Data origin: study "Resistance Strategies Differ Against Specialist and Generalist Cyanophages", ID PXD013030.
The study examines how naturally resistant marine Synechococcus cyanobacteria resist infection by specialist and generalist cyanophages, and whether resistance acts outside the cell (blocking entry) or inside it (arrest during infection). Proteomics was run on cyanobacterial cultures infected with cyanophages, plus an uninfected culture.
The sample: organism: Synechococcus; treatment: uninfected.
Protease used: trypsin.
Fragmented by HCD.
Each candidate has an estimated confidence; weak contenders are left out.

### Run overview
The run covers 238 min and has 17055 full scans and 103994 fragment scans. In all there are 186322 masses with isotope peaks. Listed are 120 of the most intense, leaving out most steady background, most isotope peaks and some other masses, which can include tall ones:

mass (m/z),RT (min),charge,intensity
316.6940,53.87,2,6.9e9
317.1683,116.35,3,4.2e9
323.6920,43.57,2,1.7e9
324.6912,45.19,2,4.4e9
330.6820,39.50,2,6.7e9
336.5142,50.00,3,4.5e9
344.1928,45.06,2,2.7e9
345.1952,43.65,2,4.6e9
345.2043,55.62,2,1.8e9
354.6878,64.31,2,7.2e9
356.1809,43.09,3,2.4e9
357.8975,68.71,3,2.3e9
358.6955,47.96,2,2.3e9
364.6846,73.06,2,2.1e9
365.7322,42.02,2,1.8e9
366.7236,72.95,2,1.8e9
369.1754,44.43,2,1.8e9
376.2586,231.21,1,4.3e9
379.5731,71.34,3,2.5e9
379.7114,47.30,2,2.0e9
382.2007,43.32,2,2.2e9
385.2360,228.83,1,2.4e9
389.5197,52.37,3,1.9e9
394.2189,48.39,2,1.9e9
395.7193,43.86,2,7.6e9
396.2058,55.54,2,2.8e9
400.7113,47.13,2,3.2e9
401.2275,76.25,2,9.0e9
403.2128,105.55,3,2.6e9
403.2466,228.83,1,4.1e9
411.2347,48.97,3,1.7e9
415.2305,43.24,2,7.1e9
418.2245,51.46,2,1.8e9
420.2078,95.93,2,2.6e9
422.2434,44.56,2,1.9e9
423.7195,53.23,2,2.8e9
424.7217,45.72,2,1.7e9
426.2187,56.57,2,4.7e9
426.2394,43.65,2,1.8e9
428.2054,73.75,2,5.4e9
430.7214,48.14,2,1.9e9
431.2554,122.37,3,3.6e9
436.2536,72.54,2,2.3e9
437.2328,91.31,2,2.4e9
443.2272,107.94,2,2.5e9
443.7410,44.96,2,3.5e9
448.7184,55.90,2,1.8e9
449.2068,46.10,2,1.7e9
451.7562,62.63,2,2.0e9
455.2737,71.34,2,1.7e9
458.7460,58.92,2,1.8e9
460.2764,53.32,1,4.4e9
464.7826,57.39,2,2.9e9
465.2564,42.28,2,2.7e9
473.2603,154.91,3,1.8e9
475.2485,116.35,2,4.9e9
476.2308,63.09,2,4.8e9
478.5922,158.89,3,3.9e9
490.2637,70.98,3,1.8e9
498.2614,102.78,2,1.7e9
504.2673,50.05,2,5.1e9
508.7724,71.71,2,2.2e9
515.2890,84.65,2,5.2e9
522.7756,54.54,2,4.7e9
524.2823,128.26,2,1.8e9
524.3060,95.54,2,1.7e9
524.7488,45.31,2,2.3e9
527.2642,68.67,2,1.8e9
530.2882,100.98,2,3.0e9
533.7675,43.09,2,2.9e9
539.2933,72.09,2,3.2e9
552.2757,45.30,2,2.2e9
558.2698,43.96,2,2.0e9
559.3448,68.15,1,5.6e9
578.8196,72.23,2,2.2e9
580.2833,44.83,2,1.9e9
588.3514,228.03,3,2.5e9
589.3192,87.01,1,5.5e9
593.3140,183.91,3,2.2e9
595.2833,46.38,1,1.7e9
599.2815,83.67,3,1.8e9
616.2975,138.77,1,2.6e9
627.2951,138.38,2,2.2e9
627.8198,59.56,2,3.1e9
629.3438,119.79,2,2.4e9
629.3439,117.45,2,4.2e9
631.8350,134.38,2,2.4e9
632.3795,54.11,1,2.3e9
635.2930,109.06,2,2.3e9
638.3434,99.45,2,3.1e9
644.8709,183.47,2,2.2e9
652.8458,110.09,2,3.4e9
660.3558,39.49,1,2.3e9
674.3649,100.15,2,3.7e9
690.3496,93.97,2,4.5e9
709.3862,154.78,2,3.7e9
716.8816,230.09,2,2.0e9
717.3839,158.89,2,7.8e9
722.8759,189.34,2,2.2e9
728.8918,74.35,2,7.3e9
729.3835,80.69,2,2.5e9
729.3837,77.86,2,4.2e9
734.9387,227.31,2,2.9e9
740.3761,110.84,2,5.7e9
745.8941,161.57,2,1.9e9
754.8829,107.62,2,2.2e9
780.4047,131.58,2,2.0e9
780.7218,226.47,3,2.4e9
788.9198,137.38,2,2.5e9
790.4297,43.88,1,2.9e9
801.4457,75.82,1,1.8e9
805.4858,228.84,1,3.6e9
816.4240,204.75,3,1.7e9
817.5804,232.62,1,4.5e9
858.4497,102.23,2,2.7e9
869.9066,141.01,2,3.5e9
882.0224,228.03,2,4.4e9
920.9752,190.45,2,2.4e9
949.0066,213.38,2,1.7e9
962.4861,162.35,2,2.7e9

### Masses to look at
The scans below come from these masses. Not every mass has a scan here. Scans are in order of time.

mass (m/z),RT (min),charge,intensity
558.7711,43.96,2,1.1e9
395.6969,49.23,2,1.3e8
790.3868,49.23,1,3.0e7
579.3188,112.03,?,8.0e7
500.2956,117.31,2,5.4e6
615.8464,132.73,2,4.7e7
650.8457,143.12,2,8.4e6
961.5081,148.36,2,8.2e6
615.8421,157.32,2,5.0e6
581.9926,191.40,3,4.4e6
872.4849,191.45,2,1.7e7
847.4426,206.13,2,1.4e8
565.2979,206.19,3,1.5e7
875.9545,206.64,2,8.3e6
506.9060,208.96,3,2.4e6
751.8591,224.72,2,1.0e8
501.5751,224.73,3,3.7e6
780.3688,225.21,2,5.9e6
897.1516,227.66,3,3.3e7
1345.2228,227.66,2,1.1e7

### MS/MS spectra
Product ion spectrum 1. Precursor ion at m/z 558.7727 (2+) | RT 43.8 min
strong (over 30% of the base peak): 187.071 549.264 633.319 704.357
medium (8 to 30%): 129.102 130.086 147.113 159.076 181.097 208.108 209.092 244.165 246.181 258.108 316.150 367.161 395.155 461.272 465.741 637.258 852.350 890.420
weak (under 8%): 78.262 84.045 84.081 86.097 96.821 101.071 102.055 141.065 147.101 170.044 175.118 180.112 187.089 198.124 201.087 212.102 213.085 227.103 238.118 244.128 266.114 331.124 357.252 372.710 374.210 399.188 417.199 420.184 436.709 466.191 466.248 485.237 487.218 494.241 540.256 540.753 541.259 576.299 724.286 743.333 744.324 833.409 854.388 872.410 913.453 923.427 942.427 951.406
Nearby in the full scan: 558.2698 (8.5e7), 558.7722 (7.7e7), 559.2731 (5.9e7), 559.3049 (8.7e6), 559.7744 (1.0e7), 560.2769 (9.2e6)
Ranking:
1) QPGEAGDSQVK at M+1 (90%)
2) ADADRVDQAR (5%)
Different peptides fit this precursor.
Labelled peaks, taking the likeliest candidate:
| m/z | ion |
|---|---|
| 549.264 | prec-H2O++ |
| 187.071 | int. GE |
| 633.319 | y6 |
| 704.357 | y7 |
| 209.092 | b2-NH3 |
| 147.113 | y1 |
| 890.420 | y9 |
| 461.272 | y4 |
| 258.108 | int. GEA |
| 395.155 | b4-NH3 |
| 208.108 | b2-H2O |
| 159.076 | int. GE-CO |
| 246.181 | y2 |
| 852.350 | b9-H2O |
| 129.102 | y1-H2O |
| 130.086 | y1-NH3 |
| 637.258 | b7-H2O |
| 417.199 | y8++ |
| 84.081 | imm(K-NH3) |
| 576.299 | y5 |
| 84.045 | imm(E-H2O) |
| 101.071 | a1 |
| 102.055 | imm(E) |
| 201.087 | int. EA |
| 494.241 | y10++ |
| 436.709 | y9-H2O++ |
| 466.191 | b5-NH3 |
| 724.286 | b8-H2O |
| 872.410 | y9-H2O |
| 331.124 | int. DSQ |
| 266.114 | b3-NH3 |
| 198.124 | a2 |
| 485.237 | y10-H2O++ |

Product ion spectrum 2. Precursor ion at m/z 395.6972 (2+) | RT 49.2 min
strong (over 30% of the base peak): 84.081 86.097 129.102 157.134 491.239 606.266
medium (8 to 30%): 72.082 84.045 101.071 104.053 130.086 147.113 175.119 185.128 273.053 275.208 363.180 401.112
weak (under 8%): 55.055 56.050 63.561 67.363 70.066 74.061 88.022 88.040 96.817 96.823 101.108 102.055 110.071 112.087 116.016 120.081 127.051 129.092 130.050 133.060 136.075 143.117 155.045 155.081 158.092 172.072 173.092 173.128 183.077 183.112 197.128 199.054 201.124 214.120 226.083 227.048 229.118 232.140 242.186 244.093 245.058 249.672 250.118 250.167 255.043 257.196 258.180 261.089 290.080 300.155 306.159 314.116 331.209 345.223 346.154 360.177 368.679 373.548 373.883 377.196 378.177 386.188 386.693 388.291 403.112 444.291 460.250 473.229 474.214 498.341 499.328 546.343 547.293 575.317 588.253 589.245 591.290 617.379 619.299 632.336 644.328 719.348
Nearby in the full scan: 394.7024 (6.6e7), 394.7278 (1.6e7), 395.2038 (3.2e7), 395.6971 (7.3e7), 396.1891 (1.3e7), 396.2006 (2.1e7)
Ranking:
1) ALDQGMR (99%)
Labelled peaks:
| m/z | ion |
|---|---|
| 157.134 | a2 |
| 86.097 | imm(L/I) |
| 606.266 | y5 |
| 491.239 | y4 |
| 185.128 | b2 |
| 175.119 | y1 |
| 101.071 | imm(Q) |
| 363.180 | y3 |
| 104.053 | imm(M) |
| 84.045 | imm(Q-NH3) |
| 474.214 | y4-NH3 |
| 201.124 | int. LD-CO |
| 158.092 | y1-NH3 |
| 229.118 | int. LD |
| 386.693 | prec-H2O++ |
| 589.245 | y5-NH3 |
| 360.177 | y6++ |
| 719.348 | y6 |
| 112.087 | imm(R-NH3) |
| 306.159 | y2 |
| 244.093 | int. DQ |
| 588.253 | y5-H2O |
| 346.154 | y3-NH3 |
| 300.155 | b3 |
| 88.040 | imm(D) |
| 473.229 | y4-H2O |

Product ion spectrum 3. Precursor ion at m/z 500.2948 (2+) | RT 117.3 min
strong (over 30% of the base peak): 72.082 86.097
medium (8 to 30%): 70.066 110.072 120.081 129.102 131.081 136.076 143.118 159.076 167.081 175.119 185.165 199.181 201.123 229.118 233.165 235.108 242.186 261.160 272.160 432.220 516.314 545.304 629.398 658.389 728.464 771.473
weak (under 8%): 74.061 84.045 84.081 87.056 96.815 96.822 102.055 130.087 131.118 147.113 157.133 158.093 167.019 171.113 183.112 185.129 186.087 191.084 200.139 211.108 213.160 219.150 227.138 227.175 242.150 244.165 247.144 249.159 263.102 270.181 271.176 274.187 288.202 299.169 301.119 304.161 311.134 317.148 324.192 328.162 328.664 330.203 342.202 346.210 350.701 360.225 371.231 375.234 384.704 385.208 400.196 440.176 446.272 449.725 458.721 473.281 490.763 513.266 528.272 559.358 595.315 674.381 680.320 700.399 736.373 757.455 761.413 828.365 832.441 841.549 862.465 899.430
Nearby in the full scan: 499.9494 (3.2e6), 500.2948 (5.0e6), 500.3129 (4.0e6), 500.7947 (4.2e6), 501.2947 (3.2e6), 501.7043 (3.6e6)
Ranking:
1) EVLLLQER (99%)
Labelled peaks:
| m/z | ion |
|---|---|
| 86.097 | imm(L/I) |
| 72.082 | imm(V) |
| 545.304 | y4 |
| 201.123 | a2 |
| 175.119 | y1 |
| 658.389 | y5 |
| 771.473 | y6 |
| 229.118 | b2 |
| 432.220 | y3 |
| 324.192 | b3-H2O |
| 211.108 | b2-H2O |
| 158.093 | y1-NH3 |
| 102.055 | a1 |
| 342.202 | b3 |
| 84.045 | imm(E-H2O) |
| 304.161 | y2 |
Apparently also in the isolation window: SALVLGIAQK, charge 2, m/z 500.31; its peaks: y1 147.113, b2 159.076, b3 272.160, y3 346.210, b4 371.231, y5 516.314, y6 629.398, y7 728.464, y8 841.549

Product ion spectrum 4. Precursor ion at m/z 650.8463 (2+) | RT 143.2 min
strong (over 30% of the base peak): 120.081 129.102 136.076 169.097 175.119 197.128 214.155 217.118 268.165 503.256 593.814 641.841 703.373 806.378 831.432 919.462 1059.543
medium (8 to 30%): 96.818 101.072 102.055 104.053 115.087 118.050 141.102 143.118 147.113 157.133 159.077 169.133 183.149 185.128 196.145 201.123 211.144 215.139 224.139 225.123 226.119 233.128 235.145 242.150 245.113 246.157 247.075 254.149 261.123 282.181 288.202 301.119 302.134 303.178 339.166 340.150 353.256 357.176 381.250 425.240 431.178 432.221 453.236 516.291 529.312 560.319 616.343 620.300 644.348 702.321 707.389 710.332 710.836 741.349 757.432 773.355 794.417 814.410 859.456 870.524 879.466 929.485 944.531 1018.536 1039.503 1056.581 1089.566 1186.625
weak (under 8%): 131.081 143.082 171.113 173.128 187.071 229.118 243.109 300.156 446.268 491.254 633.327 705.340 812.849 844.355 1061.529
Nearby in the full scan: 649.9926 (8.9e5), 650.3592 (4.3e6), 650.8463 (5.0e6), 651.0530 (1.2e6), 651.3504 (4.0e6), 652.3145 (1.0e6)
Ranking:
1) QLDLQSIAEQR (99%)
Labelled peaks:
| m/z | ion |
|---|---|
| 641.841 | prec-H2O++ |
| 703.373 | y6 |
| 175.119 | y1 |
| 1059.543 | y9 |
| 503.256 | y4 |
| 831.432 | y7 |
| 214.155 | a2 |
| 242.150 | b2 |
| 303.178 | y2 |
| 357.176 | b3 |
| 616.343 | y5 |
| 101.072 | a1 |
| 340.150 | b3-NH3 |
| 453.236 | b4-NH3 |
| 814.410 | y7-NH3 |
| 339.166 | b3-H2O |
| 225.123 | b2-NH3 |
| 102.055 | imm(E) |
| 224.139 | b2-H2O |
| 432.221 | y3 |
Apparently also in the isolation window: IPAVIWEQSTR, charge 2, m/z 650.36; its peaks: b2 211.144, b3 282.181, b4 381.250, y4 491.254, y5 620.300, y6 806.378, y7 919.462, y8 1018.536, y9 1089.566, y10 1186.625

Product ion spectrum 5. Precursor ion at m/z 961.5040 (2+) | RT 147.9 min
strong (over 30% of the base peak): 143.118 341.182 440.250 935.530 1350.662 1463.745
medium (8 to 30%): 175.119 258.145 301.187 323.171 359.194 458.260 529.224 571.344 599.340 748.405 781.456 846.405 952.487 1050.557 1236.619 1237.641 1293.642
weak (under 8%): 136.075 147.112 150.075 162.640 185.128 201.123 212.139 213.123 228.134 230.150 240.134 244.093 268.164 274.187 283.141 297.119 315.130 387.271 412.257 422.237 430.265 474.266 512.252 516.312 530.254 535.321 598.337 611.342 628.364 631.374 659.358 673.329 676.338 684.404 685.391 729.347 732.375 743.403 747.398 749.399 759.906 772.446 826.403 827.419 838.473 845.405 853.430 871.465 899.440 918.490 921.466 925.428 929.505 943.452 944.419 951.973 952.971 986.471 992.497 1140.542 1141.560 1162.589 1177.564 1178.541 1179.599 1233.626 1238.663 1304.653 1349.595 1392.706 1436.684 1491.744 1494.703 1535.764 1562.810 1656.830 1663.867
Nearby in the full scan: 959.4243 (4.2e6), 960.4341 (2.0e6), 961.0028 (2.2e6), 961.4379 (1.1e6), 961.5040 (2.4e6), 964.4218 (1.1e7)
Ranking:
1) GVVTTADARKMSLWTER at M+1 (15%)
2) GVTVTADARKMSLWTER at M+1 (10%)
Two adjacent residues could be the other way round.
Labelled peaks, taking the likeliest candidate:
| m/z | ion |
|---|---|
| 440.250 | b5-H2O |
| 1463.745 | y12 |
| 458.260 | b5 |
| 175.119 | y1 |
| 952.487 | prec-NH3++ |
| 732.375 | y12++ |
| 430.265 | a5 |
| 871.465 | b9 |
| 1392.706 | y11 |

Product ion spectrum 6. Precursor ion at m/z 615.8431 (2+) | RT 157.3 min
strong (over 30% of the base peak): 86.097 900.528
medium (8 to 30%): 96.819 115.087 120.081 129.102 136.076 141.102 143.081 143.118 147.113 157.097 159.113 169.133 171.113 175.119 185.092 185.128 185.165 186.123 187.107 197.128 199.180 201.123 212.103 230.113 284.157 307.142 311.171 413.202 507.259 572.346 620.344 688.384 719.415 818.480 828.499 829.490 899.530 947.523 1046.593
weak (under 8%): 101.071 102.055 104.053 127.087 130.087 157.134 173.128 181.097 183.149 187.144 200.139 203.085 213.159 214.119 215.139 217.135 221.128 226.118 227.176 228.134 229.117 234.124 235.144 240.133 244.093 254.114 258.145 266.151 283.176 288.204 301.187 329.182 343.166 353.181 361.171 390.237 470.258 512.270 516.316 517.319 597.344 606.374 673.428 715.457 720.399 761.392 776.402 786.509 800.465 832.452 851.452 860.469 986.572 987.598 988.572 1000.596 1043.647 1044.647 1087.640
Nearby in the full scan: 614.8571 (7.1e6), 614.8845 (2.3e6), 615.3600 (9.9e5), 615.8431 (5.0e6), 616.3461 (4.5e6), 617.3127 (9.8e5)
Ranking:
1) SPVEVVISLC(cam)K (99%)
Labelled peaks:
| m/z | ion |
|---|---|
| 86.097 | imm(L/I) |
| 185.092 | b2 |
| 947.523 | y8 |
| 129.102 | y1-H2O |
| 719.415 | y6 |
| 157.097 | a2 |
| 818.480 | y7 |
| 413.202 | b4 |
| 307.142 | y2 |
| 620.344 | y5 |
| 147.113 | y1 |
| 507.259 | y4 |
| 1046.593 | y9 |
| 284.157 | b3 |
| 130.087 | y1-NH3 |
| 512.270 | b5 |
| 102.055 | imm(E) |
| 800.465 | y7-H2O |
| 266.151 | b3-H2O |
Apparently also in the isolation window: AASVANVVEVLR, charge 2, m/z 614.36; its peaks: b2 143.081, y1 175.119, b3 230.113, y2 288.204, b4 329.182, y4 516.316, y8 899.530

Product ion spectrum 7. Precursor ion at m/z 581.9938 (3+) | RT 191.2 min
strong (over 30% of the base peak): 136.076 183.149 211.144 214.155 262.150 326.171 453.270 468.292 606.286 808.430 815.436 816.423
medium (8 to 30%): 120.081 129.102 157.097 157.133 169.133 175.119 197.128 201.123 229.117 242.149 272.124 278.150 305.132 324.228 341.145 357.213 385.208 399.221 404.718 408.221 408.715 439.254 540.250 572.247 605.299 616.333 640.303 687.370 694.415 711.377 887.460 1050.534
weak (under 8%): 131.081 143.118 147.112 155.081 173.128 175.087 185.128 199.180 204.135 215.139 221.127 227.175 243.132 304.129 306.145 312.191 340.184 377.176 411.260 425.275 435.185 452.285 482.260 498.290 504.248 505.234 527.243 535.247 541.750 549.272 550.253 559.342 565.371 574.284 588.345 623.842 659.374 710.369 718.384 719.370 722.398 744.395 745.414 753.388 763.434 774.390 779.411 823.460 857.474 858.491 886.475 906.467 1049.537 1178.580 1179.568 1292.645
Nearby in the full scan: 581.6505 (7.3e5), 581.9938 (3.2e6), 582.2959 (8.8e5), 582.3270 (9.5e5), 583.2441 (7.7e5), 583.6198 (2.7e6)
Ranking:
1) GVDLIPVEIPGADPPVR (99%)
Labelled peaks:
| m/z | ion |
|---|---|
| 468.292 | y4 |
| 808.430 | y8 |
| 326.171 | int. PVE |
| 404.718 | y8++ |
| 129.102 | a2 |
| 272.124 | b3 |
| 341.145 | int. PGAD |
| 385.208 | b4 |
| 324.228 | int. LIP |
| 439.254 | int. DLIP |
| 175.119 | y1 |
| 694.415 | b7 |
| 711.377 | y7 |
| 157.097 | b2 |
| 357.213 | a4 |
| 498.290 | b5 |
| 340.184 | int. EIP |
| 823.460 | b8 |
| 623.842 | y12++ |
| 535.247 | int. PGADPP |

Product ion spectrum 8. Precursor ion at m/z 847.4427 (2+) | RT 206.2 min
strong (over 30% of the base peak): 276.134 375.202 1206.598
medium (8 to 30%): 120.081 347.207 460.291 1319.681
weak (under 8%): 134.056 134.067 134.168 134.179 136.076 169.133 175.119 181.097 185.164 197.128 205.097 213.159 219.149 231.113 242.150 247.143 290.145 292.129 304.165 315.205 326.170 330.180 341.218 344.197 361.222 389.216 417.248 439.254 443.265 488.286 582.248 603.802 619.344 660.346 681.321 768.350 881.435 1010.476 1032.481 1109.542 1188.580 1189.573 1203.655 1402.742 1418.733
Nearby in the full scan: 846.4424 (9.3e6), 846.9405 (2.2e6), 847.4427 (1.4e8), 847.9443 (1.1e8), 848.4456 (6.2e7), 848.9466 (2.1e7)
Ranking:
1) AGFVIPVEISVYEDR (99%)
Labelled peaks:
| m/z | ion |
|---|---|
| 1206.598 | y10 |
| 375.202 | b4 |
| 276.134 | b3 |
| 347.207 | a4 |
| 120.081 | imm(F) |
| 460.291 | a5 |
| 1319.681 | y11 |
| 603.802 | y10++ |
| 488.286 | b5 |
| 1010.476 | y8 |
| 768.350 | y6 |
| 304.165 | int. GFV |
| 881.435 | y7 |
| 136.076 | imm(Y) |
| 175.119 | y1 |
| 197.128 | int. PV |
| 326.170 | int. PVE |
| 169.133 | int. PV-CO |
| 660.346 | y11++ |
| 1109.542 | y9 |
| 290.145 | y2 |
| 582.248 | y4 |
| 219.149 | int. FV-CO |
| 417.248 | int. GFVI |
| 247.143 | int. FV |
| 1189.573 | y10-NH3 |
| 439.254 | int. IPVE |
| 681.321 | y5 |
| 1188.580 | y10-H2O |
| 205.097 | int. GF |
| 185.164 | int. VI-CO |
| 213.159 | int. VI |

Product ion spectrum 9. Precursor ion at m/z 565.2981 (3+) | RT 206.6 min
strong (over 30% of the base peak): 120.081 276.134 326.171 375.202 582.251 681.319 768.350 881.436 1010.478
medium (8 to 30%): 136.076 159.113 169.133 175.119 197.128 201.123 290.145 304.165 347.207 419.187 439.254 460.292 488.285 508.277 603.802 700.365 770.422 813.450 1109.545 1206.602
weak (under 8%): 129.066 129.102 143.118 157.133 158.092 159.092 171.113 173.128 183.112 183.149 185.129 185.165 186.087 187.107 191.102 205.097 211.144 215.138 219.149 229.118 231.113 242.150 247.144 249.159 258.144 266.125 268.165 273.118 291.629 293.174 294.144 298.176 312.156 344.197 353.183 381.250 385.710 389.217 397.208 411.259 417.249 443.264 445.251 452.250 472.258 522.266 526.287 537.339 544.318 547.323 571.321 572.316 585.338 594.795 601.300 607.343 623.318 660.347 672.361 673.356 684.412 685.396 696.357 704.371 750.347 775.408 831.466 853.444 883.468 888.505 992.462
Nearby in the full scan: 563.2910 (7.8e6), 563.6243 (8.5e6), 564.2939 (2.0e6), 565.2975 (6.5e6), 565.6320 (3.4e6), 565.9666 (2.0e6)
Same neutral mass as scan 8, at another charge and at about the same time. Shared peaks include scan 8's y5, y6, y7, y8, y9, y10, y10++ and y11++.
Ranking:
1) AGFVIPVEISVYEDR (99%)
Labelled peaks:
| m/z | ion |
|---|---|
| 582.251 | y4 |
| 768.350 | y6 |
| 120.081 | imm(F) |
| 326.171 | int. PVE |
| 681.319 | y5 |
| 375.202 | b4 |
| 276.134 | b3 |
| 1010.478 | y8 |
| 881.436 | y7 |
| 169.133 | int. PV-CO |
| 488.285 | b5 |
| 175.119 | y1 |
| 197.128 | int. PV |
| 290.145 | y2 |
| 347.207 | a4 |
| 603.802 | y10++ |
| 419.187 | y3 |
| 136.076 | imm(Y) |
| 813.450 | b8 |
| 159.113 | int. SV-CO |
| 439.254 | int. IPVE |
| 460.292 | a5 |
| 201.123 | int. IS |
| 1206.602 | y10 |
| 1109.545 | y9 |
| 304.165 | int. GFV |
| 585.338 | b6 |
| 219.149 | int. FV-CO |
| 187.107 | int. SV |
| 684.412 | b7 |
| 526.287 | int. PVEIS |
| 660.347 | y11++ |
| 229.118 | int. VE |
| 417.249 | int. GFVI |
| 183.112 | int. IS-H2O |
| 992.462 | y8-H2O |
| 211.144 | int. IP |
| 173.128 | int. IS-CO |
| 247.144 | int. FV |
| 291.629 | y4++ |
| 205.097 | int. GF |
| 129.066 | b2 |
| 750.347 | y6-H2O |
| 183.149 | int. IP-CO |
| 158.092 | y1-NH3 |
| 273.118 | y2-NH3 |
| 594.795 | y10-H2O++ |

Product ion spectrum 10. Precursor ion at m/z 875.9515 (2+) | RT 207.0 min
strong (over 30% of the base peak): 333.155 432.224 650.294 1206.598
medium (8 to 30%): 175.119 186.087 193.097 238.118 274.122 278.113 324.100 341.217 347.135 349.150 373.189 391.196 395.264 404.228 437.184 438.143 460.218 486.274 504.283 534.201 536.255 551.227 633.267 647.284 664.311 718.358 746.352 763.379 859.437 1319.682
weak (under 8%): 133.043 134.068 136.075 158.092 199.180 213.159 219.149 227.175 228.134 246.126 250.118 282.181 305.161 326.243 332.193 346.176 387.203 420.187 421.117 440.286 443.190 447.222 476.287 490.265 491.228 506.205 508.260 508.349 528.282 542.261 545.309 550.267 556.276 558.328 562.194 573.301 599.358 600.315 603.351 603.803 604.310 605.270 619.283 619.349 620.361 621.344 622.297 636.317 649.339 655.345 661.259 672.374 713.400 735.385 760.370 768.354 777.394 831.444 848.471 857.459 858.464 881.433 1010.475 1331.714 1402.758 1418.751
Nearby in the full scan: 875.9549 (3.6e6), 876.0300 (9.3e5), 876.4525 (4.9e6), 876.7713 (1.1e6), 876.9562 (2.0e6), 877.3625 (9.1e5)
Against scan 9, this peptide measures about 57.02 Da heavier. The peaks in common include that scan's y1, y6, y7, y8, y10 and y10++. Moved by the same mass: scan 9's b2 to 186.087, b3 to 333.155, b4 to 432.224, b5 to 545.309.
Ranking:
1) (cam)-AGFVIPVEISVYEDR (70%)
Labelled peaks:
| m/z | ion |
|---|---|
| 1206.598 | y10 |
| 432.224 | b4 |
| 333.155 | b3 |
| 186.087 | b2 |
| 404.228 | a4 |
| 1319.682 | y11 |
| 175.119 | y1 |
| 136.075 | imm(Y) |
| 1418.751 | y12 |
| 545.309 | b5 |
| 305.161 | a3 |
| 1010.475 | y8 |
| 603.803 | y10++ |
| 881.433 | y7 |
| 158.092 | a2 |
| 768.354 | y6 |

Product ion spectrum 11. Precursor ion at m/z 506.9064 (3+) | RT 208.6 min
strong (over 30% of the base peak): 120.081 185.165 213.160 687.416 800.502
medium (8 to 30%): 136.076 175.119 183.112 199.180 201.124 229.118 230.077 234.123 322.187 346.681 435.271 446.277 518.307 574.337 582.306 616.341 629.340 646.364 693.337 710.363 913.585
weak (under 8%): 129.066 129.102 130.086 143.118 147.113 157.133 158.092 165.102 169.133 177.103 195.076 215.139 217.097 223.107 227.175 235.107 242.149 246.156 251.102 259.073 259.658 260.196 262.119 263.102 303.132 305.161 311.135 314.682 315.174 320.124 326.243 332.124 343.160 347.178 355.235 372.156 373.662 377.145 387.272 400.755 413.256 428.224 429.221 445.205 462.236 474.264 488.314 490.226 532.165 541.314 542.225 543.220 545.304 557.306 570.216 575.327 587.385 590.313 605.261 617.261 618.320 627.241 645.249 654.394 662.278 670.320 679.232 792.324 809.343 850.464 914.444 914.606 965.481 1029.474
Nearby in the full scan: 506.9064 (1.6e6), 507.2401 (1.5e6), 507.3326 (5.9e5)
Ranking:
1) LDNFDGFQM(ox)LFR (99%)
Labelled peaks:
| m/z | ion |
|---|---|
| 120.081 | imm(F) |
| 582.306 | y4 |
| 435.271 | y3 |
| 322.187 | y2 |
| 518.307 | y4-CH4SO |
| 175.119 | y1 |
| 710.363 | y5 |
| 646.364 | y5-CH4SO |
| 693.337 | y5-NH3 |
| 201.124 | a2 |
| 229.118 | b2 |
| 662.278 | b6 |
| 645.249 | b6-NH3 |
| 343.160 | b3 |
| 965.481 | y8-CH4SO |
| 158.092 | y1-NH3 |
| 347.178 | y5-NH3++ |
| 490.226 | b4 |
| 1029.474 | y8 |
| 792.324 | b7-NH3 |
| 377.145 | int. DNF |
| 605.261 | b5 |
| 914.444 | y7 |
| 809.343 | b7 |
| 462.236 | a4 |
| 320.124 | int. FDG |
| 305.161 | y2-NH3 |
| 429.221 | y6++ |

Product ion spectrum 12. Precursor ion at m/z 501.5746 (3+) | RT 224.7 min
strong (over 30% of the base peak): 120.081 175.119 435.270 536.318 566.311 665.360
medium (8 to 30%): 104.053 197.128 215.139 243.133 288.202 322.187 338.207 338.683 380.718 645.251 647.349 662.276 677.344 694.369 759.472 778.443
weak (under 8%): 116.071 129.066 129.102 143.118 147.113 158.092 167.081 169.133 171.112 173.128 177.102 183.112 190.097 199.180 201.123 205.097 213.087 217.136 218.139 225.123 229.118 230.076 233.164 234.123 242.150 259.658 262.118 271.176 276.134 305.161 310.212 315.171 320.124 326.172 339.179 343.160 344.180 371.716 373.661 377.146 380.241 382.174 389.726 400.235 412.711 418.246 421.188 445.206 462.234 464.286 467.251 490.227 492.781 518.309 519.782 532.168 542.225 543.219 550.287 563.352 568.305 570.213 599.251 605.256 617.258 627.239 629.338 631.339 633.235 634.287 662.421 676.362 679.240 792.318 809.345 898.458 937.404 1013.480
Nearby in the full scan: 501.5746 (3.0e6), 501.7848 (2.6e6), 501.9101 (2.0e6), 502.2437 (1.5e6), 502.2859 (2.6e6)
Against scan 11, this peptide measures about 16.00 Da lighter. Recurring here: that scan's b3, b4, b5, b6, b7, y1, y2 and y3. Shifted by that mass: that scan's y4 to 566.311, y5 to 694.369, y7 to 898.458, y8 to 1013.480.
Ranking:
1) LDNFDGFQMLFR (99%)
Labelled peaks:
| m/z | ion |
|---|---|
| 120.081 | imm(F) |
| 435.270 | y3 |
| 566.311 | y4 |
| 175.119 | y1 |
| 677.344 | y5-NH3 |
| 694.369 | y5 |
| 322.187 | y2 |
| 645.251 | b6-NH3 |
| 662.276 | b6 |
| 104.053 | imm(M) |
| 201.123 | a2 |
| 305.161 | y2-NH3 |
| 229.118 | b2 |
| 343.160 | b3 |
| 230.076 | int. DN |
| 177.102 | int. GF-CO |
| 234.123 | int. NF-CO |
| 898.458 | y7 |
| 1013.480 | y8 |
| 792.318 | b7-NH3 |
| 339.179 | y5-NH3++ |
| 377.146 | int. DNF |
| 158.092 | y1-NH3 |
| 218.139 | y3++ |
| 262.118 | int. NF |
| 605.256 | b5 |
| 418.246 | y3-NH3 |
| 320.124 | int. FDG |
| 490.227 | b4 |
| 462.234 | a4 |
| 205.097 | int. GF |
| 937.404 | b8 |
| 809.345 | b7 |
| 276.134 | int. FQ |
| 412.711 | y6-NH3++ |

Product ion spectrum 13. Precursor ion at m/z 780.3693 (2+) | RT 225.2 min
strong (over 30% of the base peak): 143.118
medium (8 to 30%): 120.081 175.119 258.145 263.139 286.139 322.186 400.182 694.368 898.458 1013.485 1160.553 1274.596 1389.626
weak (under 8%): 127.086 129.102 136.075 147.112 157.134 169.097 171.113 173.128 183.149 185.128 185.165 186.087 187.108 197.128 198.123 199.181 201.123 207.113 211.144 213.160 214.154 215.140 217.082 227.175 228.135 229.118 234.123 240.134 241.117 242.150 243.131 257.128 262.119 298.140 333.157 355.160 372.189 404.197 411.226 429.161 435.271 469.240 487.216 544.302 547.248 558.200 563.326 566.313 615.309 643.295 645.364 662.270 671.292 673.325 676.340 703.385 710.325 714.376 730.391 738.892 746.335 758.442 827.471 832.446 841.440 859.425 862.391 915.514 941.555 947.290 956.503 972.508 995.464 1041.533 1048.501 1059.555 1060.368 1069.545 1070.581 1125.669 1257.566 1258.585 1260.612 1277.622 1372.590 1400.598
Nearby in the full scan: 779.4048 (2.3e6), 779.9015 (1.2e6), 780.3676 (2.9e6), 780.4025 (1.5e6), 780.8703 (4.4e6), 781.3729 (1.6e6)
Compared with scan 12, this peptide measures about 57.02 Da heavier. Shared peaks include scan 12's y1, y2, y3, y4, y5, y7 and y8. Moved by the same mass: that scan's b2 to 286.139, b3 to 400.182, b4 to 547.248.
Ranking:
1) (cam)-LDNFDGFQMLFR (85%)
Labelled peaks:
| m/z | ion |
|---|---|
| 143.118 | a1 |
| 898.458 | y7 |
| 1013.485 | y8 |
| 286.139 | b2 |
| 1274.596 | y10 |
| 1389.626 | y11 |
| 400.182 | b3 |
| 1160.553 | y9 |
| 175.119 | y1 |
| 258.145 | a2 |
| 322.186 | y2 |
| 694.368 | y5 |
| 120.081 | imm(F) |
| 566.313 | y4 |
| 435.271 | y3 |
| 841.440 | y6 |
| 547.248 | b4 |
| 1372.590 | y11-NH3 |
| 372.189 | a3 |
| 234.123 | int. NF-CO |
| 1257.566 | y10-NH3 |
| 262.119 | int. NF |
| 333.157 | int. GFQ |
| 171.113 | b1 |

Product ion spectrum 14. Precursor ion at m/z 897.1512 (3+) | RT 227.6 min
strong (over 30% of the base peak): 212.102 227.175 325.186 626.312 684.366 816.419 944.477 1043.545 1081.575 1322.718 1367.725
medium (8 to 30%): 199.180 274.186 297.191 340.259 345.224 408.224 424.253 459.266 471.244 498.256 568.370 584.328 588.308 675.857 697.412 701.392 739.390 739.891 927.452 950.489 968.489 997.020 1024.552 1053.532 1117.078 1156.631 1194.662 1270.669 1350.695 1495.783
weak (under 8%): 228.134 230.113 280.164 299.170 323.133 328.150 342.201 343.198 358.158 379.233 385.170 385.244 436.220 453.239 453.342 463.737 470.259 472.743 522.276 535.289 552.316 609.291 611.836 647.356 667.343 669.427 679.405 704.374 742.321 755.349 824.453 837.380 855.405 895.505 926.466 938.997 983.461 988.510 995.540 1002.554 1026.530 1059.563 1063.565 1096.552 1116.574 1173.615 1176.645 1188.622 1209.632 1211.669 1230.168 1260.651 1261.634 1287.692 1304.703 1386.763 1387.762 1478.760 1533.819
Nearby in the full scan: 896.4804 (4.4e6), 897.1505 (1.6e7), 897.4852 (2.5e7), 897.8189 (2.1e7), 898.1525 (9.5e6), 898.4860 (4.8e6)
Ranking:
1) LLLLDEPTEGIQPNIVQDIENAVR (99%)
Labelled peaks:
| m/z | ion |
|---|---|
| 1367.725 | y12 |
| 944.477 | y8 |
| 1043.545 | y9 |
| 684.366 | y12++ |
| 212.102 | int. PN |
| 816.419 | y7 |
| 325.186 | int. PNI |
| 1081.575 | b10 |
| 227.175 | b2 |
| 1322.718 | b12 |
| 626.312 | int. PTEGIQ |
| 588.308 | y5 |
| 340.259 | b3 |
| 701.392 | y6 |
| 1194.662 | b11 |
| 697.412 | b6 |
| 739.891 | y13-H2O++ 13C |
| 199.180 | a2 |
| 459.266 | y4 |
| 1156.631 | y10 |
| 739.390 | y13-H2O++ |
| 927.452 | y8-NH3 |
| 675.857 | y12-NH3++ |
| 1024.552 | b9 |
| 471.244 | int. LLDE |
| 424.253 | int. PNIV |
| 1350.695 | y12-NH3 |
| 498.256 | int. PTEGI |
| 997.020 | y18++ |
| 568.370 | b5 |
| 1270.669 | y11 |
| 1495.783 | y13 |
| 274.186 | y2 |
| 345.224 | y3 |
| 342.201 | int. LLD |
| 385.170 | int. PTEG |
| 667.343 | int. PNIVQD |
| 1063.565 | b10-H2O |
| 552.316 | int. PNIVQ |
| 228.134 | int. NI |
| 453.342 | b4 |
| 1304.703 | b12-H2O |
| 1478.760 | y13-NH3 |
| 463.737 | y8-H2O++ |
| 679.405 | b6-H2O |
| 1176.645 | b11-H2O |
| 988.510 | y18-NH3++ |
| 358.158 | int. LDE |
| 926.466 | y8-H2O |
| 299.170 | int. GIQ |
| 895.505 | b8 |
| 472.743 | y8++ |
| 328.150 | int. EPT |
| 522.276 | y9++ |
| 1533.819 | b14 |

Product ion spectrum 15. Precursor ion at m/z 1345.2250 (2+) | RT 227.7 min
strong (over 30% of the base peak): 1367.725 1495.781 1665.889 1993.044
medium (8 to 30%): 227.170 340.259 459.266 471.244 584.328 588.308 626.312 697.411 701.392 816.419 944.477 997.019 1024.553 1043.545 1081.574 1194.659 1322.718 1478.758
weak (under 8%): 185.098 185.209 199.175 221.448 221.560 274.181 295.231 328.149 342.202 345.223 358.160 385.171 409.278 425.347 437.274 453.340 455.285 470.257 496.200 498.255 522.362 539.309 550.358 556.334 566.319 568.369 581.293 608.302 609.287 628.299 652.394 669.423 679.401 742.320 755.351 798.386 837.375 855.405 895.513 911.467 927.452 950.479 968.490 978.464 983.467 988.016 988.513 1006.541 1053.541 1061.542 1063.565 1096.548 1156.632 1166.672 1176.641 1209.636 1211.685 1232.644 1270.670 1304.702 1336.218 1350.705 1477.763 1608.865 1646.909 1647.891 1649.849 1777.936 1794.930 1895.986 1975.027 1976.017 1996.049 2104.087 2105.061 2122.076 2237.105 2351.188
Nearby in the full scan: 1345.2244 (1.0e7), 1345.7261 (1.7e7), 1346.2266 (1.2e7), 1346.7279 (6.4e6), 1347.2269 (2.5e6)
The same neutral mass as scan 14, at another charge and at about the same time. Shared peaks include scan 14's y7, y8, y9, y10, y11, y12, y13 and y18++.
Ranking:
1) LLLLDEPTEGIQPNIVQDIENAVR (99%)
Labelled peaks:
| m/z | ion |
|---|---|
| 1367.725 | y12 |
| 1993.044 | y18 |
| 1495.781 | y13 |
| 1665.889 | y15 |
| 1043.545 | y9 |
| 997.019 | y18++ |
| 944.477 | y8 |
| 340.259 | b3 |
| 1478.758 | y13-NH3 |
| 626.312 | int. PTEGIQ |
| 697.411 | b6 |
| 1322.718 | b12 |
| 1194.659 | b11 |
| 471.244 | int. LLDE |
| 1081.574 | b10 |
| 588.308 | y5 |
| 701.392 | y6 |
| 816.419 | y7 |
| 459.266 | y4 |
| 1024.553 | b9 |
| 2237.105 | y20 |
| 1608.865 | y14 |
| 342.202 | int. LLD |
| 1794.930 | y16 |
| 568.369 | b5 |
| 345.223 | y3 |
| 2122.076 | y19 |
| 498.255 | int. PTEGI |
| 988.513 | y18-NH3++ |
| 358.160 | int. LDE |
| 455.285 | int. LLLD |
| 1176.641 | b11-H2O |
| 1156.632 | y10 |
| 1976.017 | y18-NH3 |
| 679.401 | b6-H2O |
| 1350.705 | y12-NH3 |
| 1895.986 | y17 |
| 1006.541 | b9-H2O |
| 1270.670 | y11 |
| 1477.763 | y13-H2O |
| 550.358 | b5-H2O |
| 453.340 | b4 |
| 1061.542 | y19++ |
| 1304.702 | b12-H2O |
| 1647.891 | y15-H2O |
| 1063.565 | b10-H2O |
| 385.171 | int. PTEG |
| 895.513 | b8 |
| 328.149 | int. EPT |
| 1646.909 | b15 |
| 2105.061 | y19-NH3 |
| 1975.027 | y18-H2O |
| 425.347 | a4 |
| 988.016 | y18-H2O++ |
| 927.452 | y8-NH3 |
| 1166.672 | a11 |
| 1336.218 | prec-H2O++ |

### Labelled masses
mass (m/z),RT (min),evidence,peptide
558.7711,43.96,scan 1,QPGEAGDSQVK at M+1
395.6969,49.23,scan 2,ALDQGMR
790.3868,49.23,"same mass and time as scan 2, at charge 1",ALDQGMR
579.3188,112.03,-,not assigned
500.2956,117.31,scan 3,EVLLLQER
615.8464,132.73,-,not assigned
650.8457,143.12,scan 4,QLDLQSIAEQR
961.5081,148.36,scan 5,GVVTTADARKMSLWTER at M+1 (only a guess)
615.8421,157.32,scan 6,SPVEVVISLC(cam)K
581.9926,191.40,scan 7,GVDLIPVEIPGADPPVR
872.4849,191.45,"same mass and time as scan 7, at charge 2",GVDLIPVEIPGADPPVR
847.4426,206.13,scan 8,AGFVIPVEISVYEDR
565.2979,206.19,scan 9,AGFVIPVEISVYEDR
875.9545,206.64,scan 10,(cam)-AGFVIPVEISVYEDR (uncertain)
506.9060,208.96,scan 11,LDNFDGFQM(ox)LFR
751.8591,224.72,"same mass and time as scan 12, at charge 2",LDNFDGFQMLFR
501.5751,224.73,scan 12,LDNFDGFQMLFR
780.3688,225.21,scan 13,(cam)-LDNFDGFQMLFR
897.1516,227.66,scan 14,LLLLDEPTEGIQPNIVQDIENAVR
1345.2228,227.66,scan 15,LLLLDEPTEGIQPNIVQDIENAVR